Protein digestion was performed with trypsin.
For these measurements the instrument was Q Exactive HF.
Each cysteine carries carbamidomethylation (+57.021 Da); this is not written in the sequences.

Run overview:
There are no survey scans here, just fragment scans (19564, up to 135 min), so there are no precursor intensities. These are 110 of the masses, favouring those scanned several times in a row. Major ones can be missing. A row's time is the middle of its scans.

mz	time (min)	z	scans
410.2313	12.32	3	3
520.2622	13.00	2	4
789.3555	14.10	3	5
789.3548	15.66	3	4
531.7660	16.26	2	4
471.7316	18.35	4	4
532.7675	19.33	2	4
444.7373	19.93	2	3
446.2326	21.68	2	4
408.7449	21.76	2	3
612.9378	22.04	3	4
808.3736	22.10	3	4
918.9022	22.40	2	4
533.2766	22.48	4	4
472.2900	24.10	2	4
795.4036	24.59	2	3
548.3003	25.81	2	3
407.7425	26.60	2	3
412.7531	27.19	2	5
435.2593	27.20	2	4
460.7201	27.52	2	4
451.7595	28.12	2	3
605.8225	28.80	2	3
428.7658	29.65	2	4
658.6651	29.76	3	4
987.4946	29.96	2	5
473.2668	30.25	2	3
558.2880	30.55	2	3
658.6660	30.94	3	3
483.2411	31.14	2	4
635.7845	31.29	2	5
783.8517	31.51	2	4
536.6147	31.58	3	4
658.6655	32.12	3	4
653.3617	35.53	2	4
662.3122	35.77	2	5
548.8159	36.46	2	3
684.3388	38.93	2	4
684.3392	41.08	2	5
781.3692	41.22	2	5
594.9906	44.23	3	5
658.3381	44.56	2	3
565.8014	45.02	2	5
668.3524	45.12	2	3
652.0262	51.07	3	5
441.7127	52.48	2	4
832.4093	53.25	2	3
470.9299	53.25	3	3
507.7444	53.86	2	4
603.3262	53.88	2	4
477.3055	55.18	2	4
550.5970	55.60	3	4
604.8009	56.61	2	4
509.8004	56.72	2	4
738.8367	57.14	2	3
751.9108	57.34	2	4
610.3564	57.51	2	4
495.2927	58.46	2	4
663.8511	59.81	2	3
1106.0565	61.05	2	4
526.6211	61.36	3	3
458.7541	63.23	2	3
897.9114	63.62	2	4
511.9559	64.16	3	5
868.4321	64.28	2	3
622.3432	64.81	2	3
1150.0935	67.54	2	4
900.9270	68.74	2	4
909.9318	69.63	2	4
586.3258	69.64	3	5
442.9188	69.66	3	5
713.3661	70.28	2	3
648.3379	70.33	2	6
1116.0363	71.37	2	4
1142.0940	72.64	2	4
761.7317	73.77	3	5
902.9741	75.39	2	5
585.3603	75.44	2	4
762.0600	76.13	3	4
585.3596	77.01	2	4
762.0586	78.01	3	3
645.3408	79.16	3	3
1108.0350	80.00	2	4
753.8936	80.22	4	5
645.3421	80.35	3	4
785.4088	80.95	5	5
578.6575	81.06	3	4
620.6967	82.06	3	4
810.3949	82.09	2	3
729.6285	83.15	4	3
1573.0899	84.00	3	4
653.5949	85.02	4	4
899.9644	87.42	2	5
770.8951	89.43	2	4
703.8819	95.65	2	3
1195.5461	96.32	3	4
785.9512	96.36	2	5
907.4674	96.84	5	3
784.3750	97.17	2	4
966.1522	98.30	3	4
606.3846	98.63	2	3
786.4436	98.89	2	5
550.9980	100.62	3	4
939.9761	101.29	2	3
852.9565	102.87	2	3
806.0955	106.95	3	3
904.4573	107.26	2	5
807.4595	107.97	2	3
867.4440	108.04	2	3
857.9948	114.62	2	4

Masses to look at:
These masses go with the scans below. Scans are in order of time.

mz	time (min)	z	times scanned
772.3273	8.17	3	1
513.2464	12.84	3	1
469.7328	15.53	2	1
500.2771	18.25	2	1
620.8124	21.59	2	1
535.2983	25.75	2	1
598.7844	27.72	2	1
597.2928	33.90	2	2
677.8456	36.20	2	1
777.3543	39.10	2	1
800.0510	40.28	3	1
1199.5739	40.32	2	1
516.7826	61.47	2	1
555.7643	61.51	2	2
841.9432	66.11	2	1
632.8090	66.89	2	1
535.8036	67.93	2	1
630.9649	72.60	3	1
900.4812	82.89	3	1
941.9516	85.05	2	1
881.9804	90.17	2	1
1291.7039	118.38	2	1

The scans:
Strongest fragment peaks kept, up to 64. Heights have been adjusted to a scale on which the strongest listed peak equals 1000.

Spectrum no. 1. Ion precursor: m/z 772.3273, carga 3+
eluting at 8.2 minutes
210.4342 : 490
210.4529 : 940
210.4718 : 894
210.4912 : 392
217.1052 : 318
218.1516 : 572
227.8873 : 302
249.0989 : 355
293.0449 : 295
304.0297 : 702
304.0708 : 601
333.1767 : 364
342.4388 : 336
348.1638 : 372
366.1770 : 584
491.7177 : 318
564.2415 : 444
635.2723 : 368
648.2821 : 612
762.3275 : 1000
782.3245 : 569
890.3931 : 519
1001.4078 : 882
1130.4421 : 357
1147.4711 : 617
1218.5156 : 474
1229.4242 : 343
Matched peaks:
218.1516  y2+
249.0989  b2-H2O+
333.1767  y3+
348.1638  b3-H2O+
366.1770  b3+
564.2415  b5-H2O+
635.2723  b6-H2O+
648.2821  y6+
762.3275  y7+
782.3245  b7+
890.3931  y8+
1001.4078  y9-NH3+
1130.4421  y10-NH3+
1147.4711  y10+
1218.5156  y11+
Putative IDs:
1. EHVESAENNSAEQQNGEEDAK - fairly confident

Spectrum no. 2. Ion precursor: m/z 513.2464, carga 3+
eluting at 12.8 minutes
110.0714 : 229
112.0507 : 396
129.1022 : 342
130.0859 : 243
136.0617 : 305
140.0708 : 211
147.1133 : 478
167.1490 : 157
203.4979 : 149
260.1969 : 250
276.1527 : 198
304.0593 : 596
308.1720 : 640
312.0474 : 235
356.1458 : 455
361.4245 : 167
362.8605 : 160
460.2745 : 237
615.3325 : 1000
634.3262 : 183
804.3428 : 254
Matched peaks: -
Putative IDs: unknown

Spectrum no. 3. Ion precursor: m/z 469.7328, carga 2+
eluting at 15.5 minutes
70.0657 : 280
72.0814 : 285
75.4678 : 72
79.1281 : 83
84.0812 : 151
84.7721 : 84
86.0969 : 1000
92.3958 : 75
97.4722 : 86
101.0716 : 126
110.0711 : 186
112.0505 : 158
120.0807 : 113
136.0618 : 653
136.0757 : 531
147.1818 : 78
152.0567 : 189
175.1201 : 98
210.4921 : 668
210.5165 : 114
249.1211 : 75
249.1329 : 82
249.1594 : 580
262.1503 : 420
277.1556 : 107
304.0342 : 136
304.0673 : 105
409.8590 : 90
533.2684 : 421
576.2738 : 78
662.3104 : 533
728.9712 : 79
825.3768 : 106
Matched peaks:
72.0814  immonium V
86.0969  immonium L/I
136.0757  immonium Y
175.1201  y1+
249.1594  a2+
262.1503  y2+
277.1556  b2+
533.2684  y5+
662.3104  y6+
825.3768  y7+
Putative IDs:
1. IYEGVDSR - confident

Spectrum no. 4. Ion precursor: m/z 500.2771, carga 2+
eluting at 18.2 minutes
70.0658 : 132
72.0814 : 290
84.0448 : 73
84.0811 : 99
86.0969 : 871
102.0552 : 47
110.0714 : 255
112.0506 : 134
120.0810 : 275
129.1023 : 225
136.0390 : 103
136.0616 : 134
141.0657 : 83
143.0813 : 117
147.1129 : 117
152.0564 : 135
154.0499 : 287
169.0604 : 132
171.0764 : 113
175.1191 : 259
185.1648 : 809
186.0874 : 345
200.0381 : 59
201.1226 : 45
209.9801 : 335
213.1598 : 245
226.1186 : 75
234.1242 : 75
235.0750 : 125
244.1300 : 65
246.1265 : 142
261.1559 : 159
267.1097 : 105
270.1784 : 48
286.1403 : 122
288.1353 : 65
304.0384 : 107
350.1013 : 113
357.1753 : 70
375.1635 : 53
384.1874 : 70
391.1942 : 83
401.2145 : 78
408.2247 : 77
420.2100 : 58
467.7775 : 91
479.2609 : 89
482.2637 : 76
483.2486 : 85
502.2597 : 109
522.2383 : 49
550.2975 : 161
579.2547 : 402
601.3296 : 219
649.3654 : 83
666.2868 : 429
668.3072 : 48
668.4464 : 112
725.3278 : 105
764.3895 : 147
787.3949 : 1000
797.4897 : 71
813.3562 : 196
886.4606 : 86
Matched peaks:
70.0658  immonium P
72.0814  immonium V
84.0448  immonium E-H2O
86.0969  immonium L/I
102.0552  immonium E
175.1191  y1+
185.1648  a2+
213.1598  b2+
270.1784  b3+
286.1403  VGE internal
357.1753  y6-NH3++
384.1874  y3-NH3+
401.2145  y3+
502.2597  y4+
601.3296  y5+
787.3949  y7+
886.4606  y8+
Putative IDs:
1. IVGEVTPER - confident
Likely co-fragmented peptide: ANFSGMSER (2+, m/z 499.72): b2+ 186.0874, y3+ 391.1942, y5+ 579.2547, y6+ 666.2868, y7+ 813.3562

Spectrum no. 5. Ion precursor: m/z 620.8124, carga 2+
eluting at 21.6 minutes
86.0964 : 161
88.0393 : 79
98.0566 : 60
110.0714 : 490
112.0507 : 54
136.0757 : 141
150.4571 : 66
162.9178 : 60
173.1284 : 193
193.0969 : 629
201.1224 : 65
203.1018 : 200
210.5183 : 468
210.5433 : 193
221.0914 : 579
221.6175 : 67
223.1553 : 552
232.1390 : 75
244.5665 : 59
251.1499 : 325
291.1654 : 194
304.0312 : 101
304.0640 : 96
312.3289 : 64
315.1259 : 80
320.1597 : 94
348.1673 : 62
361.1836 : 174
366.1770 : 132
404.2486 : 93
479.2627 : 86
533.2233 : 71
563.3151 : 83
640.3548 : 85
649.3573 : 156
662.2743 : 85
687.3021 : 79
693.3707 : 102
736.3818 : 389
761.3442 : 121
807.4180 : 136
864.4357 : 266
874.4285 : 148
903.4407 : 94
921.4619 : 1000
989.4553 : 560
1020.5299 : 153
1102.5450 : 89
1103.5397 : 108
Matched peaks:
86.0964  immonium L/I
136.0757  immonium Y
173.1284  LS-CO internal
193.0969  a2+
201.1224  LS internal
221.0914  b2+
291.1654  y3+
320.1597  b3+
404.2486  y4+
736.3818  y8+
807.4180  y9+
864.4357  y10+
921.4619  y11+
1020.5299  y12+
Putative IDs:
1. GYVGGASSSALSGK - confident

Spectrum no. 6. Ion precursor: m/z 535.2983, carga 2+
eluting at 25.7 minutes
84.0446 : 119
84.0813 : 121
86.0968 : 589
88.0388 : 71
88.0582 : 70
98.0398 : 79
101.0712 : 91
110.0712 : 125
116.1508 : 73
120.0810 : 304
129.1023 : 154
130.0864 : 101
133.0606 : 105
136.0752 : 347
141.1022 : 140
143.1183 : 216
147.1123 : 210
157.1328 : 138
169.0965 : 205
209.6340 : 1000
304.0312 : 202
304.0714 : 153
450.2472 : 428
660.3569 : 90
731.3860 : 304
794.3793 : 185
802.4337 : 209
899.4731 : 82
Matched peaks:
84.0446  immonium E-H2O
84.0813  immonium K-NH3
86.0968  immonium L/I
129.1023  y1-H2O+
130.0864  y1-NH3+
143.1183  a2+
147.1123  y1+
450.2472  y9++
660.3569  y6+
731.3860  y7+
802.4337  y8+
899.4731  y9+
Putative IDs:
1. AVPAAEAEALK - confident

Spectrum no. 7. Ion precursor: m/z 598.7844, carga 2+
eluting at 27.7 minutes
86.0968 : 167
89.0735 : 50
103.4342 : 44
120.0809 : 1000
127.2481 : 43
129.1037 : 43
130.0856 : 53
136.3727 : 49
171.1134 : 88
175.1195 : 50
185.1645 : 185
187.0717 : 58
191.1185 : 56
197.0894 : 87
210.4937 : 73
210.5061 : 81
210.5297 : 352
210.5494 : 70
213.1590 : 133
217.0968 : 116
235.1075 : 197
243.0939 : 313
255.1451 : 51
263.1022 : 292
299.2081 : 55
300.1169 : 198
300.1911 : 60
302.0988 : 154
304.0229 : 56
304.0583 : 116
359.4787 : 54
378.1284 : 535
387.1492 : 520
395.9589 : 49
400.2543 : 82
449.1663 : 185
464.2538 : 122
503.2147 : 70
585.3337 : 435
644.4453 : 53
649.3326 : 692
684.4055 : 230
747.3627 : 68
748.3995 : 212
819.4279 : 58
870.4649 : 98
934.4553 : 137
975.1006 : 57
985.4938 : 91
Matched peaks:
86.0968  immonium L/I
120.0809  immonium F
129.1037  y1-H2O+
130.0856  y1-NH3+
171.1134  AV internal
187.0717  DA internal
235.1075  a2+
263.1022  b2+
302.0988  DDA internal
378.1284  b3+
400.2543  y4-CH4SO+
449.1663  b4+
464.2538  y4+
585.3337  y6-CH4SO+
649.3326  y6+
684.4055  y7-CH4SO+
748.3995  y7+
870.4649  y9-CH4SO+
934.4553  y9+
985.4938  y10-CH4SO+
Putative IDs:
1. FDDAVGQGM(+15.99)LK - confident

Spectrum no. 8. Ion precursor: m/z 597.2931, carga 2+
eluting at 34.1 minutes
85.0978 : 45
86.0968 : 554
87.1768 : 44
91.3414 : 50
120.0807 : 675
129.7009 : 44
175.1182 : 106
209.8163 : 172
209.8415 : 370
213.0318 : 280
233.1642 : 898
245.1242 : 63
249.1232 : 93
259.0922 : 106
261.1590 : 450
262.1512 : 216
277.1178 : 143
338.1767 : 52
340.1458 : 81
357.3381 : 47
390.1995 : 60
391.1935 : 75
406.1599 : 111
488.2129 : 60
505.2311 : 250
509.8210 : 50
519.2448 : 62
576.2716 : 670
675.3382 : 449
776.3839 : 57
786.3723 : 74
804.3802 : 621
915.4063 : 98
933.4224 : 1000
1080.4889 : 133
Matched peaks:
86.0968  immonium L/I
120.0807  immonium F
175.1182  y1+
233.1642  a2+
245.1242  y2-NH3+
249.1232  FE-CO internal
259.0922  EE internal
261.1590  b2+
262.1512  y2+
277.1178  FE internal
338.1767  y6++
390.1995  b3+
391.1935  y3+
406.1599  FEE internal
488.2129  y4-NH3+
505.2311  y4+
519.2448  b4+
576.2716  y5+
675.3382  y6+
786.3723  b7-NH3+
804.3802  y7+
915.4063  b8-NH3+
933.4224  y8+
1080.4889  y9+
Putative IDs:
1. LFEEVANESR - confident

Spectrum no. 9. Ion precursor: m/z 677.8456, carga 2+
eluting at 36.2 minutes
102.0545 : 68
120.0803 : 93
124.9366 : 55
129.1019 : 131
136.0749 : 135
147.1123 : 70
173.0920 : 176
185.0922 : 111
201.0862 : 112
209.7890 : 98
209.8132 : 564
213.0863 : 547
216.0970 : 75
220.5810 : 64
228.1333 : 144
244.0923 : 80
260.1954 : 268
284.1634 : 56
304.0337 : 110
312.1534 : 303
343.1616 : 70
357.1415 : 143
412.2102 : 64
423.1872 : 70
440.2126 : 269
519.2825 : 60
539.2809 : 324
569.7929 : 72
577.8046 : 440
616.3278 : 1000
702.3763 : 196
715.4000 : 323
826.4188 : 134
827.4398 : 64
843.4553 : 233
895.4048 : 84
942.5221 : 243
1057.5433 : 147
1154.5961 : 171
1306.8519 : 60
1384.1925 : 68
Matched peaks:
102.0545  immonium E
129.1019  y1-H2O+
147.1123  y1+
173.0920  a2+
185.0922  PS internal
201.0862  b2+
213.0863  PD internal
228.1333  VQ internal
260.1954  y2+
312.1534  PDV internal
343.1616  DVQ internal
357.1415  PSGD internal
440.2126  PDVQ internal
539.2809  PDVQV internal
577.8046  y11++
616.3278  y6+
715.4000  y7+
826.4188  y8-NH3+
843.4553  y8+
942.5221  y9+
1057.5433  y10+
1154.5961  y11+
Putative IDs:
1. AEPDVQVPSGDIK - confident

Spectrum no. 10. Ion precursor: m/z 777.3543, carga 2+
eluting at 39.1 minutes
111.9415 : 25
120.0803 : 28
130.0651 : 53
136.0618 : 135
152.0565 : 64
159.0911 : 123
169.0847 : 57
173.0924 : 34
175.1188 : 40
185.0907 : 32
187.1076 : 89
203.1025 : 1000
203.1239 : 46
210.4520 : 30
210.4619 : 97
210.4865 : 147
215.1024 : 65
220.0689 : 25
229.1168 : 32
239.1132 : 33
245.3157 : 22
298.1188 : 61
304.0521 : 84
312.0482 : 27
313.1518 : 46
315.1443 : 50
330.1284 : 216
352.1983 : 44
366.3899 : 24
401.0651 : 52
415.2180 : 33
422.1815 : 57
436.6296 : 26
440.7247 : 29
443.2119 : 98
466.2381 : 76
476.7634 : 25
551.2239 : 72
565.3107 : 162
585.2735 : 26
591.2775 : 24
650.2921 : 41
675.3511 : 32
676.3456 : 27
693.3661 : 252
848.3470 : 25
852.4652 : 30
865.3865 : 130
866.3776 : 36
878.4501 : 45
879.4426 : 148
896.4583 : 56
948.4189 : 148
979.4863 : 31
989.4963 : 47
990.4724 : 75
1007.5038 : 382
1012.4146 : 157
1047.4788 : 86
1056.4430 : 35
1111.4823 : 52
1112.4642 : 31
Matched peaks:
175.1188  y1+
187.1076  a2+
215.1024  b2+
330.1284  b3+
415.2180  a4+
422.1815  y3+
443.2119  b4+
551.2239  y4+
650.2921  y5+
848.3470  y7-NH3+
865.3865  y7+
948.4189  y8-CH4SO+
1012.4146  y8+
1111.4823  y9+
Putative IDs:
1. DVDLVM(+15.99)SQVECSR - confident

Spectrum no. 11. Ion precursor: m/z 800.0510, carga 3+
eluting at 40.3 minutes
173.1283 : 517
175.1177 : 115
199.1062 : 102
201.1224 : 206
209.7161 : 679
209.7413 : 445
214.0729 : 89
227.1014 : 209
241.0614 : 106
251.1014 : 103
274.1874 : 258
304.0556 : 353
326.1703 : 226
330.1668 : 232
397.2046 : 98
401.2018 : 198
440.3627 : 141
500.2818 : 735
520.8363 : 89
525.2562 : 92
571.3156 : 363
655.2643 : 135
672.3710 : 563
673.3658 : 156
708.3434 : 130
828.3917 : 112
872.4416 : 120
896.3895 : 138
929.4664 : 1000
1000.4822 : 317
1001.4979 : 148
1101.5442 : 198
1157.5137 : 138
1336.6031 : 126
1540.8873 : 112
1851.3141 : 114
Matched peaks:
173.1283  a2+
175.1177  y1+
199.1062  PE-CO internal
201.1224  b2+
227.1014  PE internal
274.1874  y2+
326.1703  PEV internal
330.1668  b3+
397.2046  VEAP internal
401.2018  b4+
500.2818  y4+
571.3156  y5+
672.3710  y6+
708.3434  b7-H2O+
828.3917  y17-NH3++
872.4416  y8+
929.4664  y9+
1101.5442  y11+
Putative IDs:
1. TVEAPEVAQGGEETAGAETAPEVR - fairly confident

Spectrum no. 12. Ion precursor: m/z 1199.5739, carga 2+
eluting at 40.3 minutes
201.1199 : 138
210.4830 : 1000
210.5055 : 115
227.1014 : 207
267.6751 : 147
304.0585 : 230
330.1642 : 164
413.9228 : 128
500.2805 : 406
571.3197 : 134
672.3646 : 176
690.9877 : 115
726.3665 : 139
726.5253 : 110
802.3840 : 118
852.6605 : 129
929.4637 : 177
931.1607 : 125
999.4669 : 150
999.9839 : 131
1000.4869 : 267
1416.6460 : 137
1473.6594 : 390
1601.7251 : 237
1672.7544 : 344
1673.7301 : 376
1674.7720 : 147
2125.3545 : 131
Same neutral mass as scan 11, at another charge and at about the same time. Shared peaks include that scan's b2+, b3+, y4+, y5+, y6+ and y9+.
Matched peaks:
201.1199  b2+
227.1014  PE internal
330.1642  b3+
500.2805  y4+
571.3197  y5+
672.3646  y6+
726.3665  b7+
929.4637  y9+
999.4669  y20++
1000.4869  y10+
1416.6460  y14+
1473.6594  y15+
1601.7251  y16+
1672.7544  y17+
Putative IDs:
1. TVEAPEVAQGGEETAGAETAPEVR - confident

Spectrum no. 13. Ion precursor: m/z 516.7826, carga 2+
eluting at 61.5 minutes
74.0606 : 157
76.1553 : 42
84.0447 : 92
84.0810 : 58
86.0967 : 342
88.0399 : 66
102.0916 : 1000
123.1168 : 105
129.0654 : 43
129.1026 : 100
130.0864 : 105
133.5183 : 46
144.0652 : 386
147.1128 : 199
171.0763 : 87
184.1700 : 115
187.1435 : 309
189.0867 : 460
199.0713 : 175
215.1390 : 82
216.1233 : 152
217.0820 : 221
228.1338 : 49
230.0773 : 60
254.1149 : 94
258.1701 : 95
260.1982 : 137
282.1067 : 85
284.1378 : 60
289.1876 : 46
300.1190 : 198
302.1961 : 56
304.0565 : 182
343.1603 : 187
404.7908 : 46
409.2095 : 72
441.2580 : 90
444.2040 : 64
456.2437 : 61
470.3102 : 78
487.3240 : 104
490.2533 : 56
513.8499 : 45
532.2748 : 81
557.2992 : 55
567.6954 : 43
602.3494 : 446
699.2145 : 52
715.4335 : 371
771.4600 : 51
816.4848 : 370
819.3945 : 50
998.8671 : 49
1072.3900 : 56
Matched peaks:
74.0606  immonium T
84.0810  immonium K-NH3
86.0967  immonium L/I
88.0399  a1+
129.1026  y1-H2O+
130.0864  y1-NH3+
147.1128  y1+
187.1435  TL-CO internal
189.0867  a2+
199.0713  b2-H2O+
215.1390  TL internal
217.0820  b2+
228.1338  NL internal
230.0773  DN internal
260.1982  y2+
300.1190  b3-H2O+
343.1603  LDN internal
456.2437  LDNL internal
487.3240  y4+
602.3494  y5+
715.4335  y6+
816.4848  y7+
Putative IDs:
1. DTTLDNLLK - confident

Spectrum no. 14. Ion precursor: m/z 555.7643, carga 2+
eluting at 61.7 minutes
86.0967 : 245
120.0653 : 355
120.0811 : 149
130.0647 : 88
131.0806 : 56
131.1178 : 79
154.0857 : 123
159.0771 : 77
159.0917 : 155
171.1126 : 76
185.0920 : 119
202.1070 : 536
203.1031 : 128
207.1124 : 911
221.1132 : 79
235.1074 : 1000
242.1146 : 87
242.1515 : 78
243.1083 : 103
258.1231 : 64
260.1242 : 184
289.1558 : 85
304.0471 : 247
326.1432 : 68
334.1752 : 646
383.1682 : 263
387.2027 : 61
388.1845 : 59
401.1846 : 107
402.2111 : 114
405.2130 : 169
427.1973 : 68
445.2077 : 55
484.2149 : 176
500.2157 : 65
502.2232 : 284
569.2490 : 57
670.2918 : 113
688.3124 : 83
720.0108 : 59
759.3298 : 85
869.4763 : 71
Matched peaks: -
Putative IDs: not identified

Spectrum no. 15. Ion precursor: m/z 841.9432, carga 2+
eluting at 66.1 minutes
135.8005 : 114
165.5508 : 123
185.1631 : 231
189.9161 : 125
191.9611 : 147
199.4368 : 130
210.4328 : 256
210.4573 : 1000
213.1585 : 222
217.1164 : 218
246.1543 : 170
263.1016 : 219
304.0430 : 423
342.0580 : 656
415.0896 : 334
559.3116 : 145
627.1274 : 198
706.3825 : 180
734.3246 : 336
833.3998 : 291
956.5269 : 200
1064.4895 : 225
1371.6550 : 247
Matched peaks:
185.1631  a2+
213.1585  b2+
246.1543  y2+
559.3116  y5+
706.3825  y6+
956.5269  y8+
1371.6550  y12+
Putative IDs:
1. VLVDDNAIHFIAEAR - fairly confident

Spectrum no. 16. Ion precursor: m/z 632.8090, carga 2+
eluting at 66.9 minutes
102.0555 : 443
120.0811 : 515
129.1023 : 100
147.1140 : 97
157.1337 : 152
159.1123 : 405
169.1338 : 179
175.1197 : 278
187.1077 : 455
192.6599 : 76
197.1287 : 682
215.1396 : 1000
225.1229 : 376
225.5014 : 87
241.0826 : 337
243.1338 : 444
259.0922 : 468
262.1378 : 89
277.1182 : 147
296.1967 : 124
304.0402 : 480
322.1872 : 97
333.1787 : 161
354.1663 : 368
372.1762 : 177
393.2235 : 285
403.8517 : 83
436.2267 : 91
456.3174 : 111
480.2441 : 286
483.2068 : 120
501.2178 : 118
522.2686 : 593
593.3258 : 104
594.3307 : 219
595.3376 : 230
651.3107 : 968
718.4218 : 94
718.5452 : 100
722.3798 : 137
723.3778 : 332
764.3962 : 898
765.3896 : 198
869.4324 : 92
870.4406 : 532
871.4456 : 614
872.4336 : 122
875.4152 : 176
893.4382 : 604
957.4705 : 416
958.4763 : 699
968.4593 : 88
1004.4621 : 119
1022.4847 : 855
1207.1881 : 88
Matched peaks:
102.0555  a1+
120.0811  immonium F
175.1197  y1+
215.1396  a2+
225.1229  b2-H2O+
241.0826  EE-H2O internal
243.1338  b2+
259.0922  EE internal
322.1872  y2+
354.1663  b3-H2O+
372.1762  b3+
393.2235  y3+
483.2068  b4-H2O+
501.2178  b4+
522.2686  y4+
651.3107  y5+
764.3962  y6+
875.4152  y7-H2O+
893.4382  y7+
1004.4621  y8-H2O+
1022.4847  y8+
Putative IDs:
1. ELEELEEAFR - confident

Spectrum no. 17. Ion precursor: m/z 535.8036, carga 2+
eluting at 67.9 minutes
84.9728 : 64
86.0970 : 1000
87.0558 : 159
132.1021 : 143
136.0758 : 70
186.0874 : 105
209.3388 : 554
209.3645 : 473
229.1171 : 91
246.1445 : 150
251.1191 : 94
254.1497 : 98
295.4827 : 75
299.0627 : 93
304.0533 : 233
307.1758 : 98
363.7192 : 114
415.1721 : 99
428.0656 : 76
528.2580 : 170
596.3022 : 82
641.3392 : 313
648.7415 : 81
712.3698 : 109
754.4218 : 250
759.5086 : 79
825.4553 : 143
Matched peaks:
86.0970  immonium L/I
87.0558  immonium N
132.1021  y1+
136.0758  immonium Y
186.0874  AN internal
229.1171  y2-NH3+
246.1445  y2+
415.1721  b4+
528.2580  b5+
641.3392  b6+
754.4218  b7+
825.4553  b8+
Putative IDs:
1. YGHGILLANL - confident

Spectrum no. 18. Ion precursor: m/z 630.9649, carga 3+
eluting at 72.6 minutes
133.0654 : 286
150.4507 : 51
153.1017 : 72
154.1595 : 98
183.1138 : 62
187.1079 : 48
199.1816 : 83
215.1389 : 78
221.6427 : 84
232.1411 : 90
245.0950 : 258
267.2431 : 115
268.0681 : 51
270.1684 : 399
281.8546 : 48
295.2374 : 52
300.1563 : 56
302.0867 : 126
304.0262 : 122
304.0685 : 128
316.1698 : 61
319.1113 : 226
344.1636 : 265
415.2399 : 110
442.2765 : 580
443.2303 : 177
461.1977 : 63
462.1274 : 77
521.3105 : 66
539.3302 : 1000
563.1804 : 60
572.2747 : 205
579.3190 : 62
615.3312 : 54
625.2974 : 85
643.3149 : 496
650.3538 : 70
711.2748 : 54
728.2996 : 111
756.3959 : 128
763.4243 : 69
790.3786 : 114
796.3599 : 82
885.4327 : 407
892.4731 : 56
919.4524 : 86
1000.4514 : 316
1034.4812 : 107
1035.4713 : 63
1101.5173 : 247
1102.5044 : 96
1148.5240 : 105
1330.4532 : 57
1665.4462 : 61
Matched peaks: -
Putative IDs: unknown

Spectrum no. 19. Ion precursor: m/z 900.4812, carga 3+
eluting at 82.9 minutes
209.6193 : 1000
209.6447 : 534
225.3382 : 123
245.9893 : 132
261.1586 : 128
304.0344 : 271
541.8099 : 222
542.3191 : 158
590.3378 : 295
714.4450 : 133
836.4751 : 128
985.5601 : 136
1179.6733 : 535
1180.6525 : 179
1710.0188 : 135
Matched peaks:
541.8099  y11++
590.3378  y12++
985.5601  y10+
1179.6733  y12+
Putative IDs:
1. LSDLTGNTNFLTAATPPPAVATLSAQK - tentative

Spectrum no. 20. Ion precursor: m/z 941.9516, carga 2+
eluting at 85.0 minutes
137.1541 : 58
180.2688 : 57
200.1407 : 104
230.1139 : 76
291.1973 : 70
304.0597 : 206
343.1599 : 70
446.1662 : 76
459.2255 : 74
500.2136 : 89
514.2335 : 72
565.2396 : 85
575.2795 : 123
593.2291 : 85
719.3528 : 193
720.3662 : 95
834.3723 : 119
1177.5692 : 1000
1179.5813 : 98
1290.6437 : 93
Matched peaks:
343.1599  VDAG internal
446.1662  b5+
565.2396  a6+
593.2291  b6+
719.3528  y7+
834.3723  y8+
1177.5692  y11+
1290.6437  y12+
Putative IDs:
1. MGGAEFLPFVDAGEESVK - fairly confident

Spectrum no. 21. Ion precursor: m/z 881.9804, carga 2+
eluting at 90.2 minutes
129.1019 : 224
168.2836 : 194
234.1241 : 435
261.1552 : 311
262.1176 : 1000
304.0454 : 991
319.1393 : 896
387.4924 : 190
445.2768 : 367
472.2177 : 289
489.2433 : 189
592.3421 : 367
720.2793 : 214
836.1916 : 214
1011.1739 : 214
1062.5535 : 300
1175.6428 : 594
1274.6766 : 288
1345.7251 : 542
Matched peaks:
129.1019  y1-H2O+
234.1241  a2+
261.1552  y2+
262.1176  b2+
319.1393  b3+
445.2768  y4+
472.2177  b5-NH3+
489.2433  b5+
592.3421  y5+
1062.5535  y9+
1175.6428  y10+
Putative IDs:
1. NFGVAVINENLFALNK - confident

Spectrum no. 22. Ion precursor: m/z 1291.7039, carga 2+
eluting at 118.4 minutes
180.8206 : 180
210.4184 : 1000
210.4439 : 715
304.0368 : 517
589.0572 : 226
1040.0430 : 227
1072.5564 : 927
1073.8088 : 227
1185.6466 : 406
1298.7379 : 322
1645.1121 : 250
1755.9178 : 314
Matched peaks:
1072.5564  y9+
1185.6466  y10+
1298.7379  y11+
1755.9178  y15+
Putative IDs:
1. EGISVEVIDLQTILPWDVDTIVK - tentative

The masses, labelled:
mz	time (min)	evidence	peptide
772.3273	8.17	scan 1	EHVESAENNSAEQQNGEEDAK
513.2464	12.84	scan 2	unknown
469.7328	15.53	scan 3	IYEGVDSR
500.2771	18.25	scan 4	IVGEVTPER
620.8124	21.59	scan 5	GYVGGASSSALSGK
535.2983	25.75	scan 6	AVPAAEAEALK
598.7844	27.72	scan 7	FDDAVGQGM(+15.99)LK
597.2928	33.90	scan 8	LFEEVANESR
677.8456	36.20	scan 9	AEPDVQVPSGDIK
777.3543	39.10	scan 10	DVDLVM(+15.99)SQVECSR
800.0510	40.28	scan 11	TVEAPEVAQGGEETAGAETAPEVR
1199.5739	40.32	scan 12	TVEAPEVAQGGEETAGAETAPEVR
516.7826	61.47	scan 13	DTTLDNLLK
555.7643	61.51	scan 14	unknown
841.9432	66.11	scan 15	VLVDDNAIHFIAEAR
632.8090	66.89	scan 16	ELEELEEAFR
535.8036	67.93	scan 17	YGHGILLANL
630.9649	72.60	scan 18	unknown
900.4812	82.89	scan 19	LSDLTGNTNFLTAATPPPAVATLSAQK (uncertain)
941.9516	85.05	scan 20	MGGAEFLPFVDAGEESVK
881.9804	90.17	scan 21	NFGVAVINENLFALNK
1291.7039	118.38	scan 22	EGISVEVIDLQTILPWDVDTIVK (uncertain)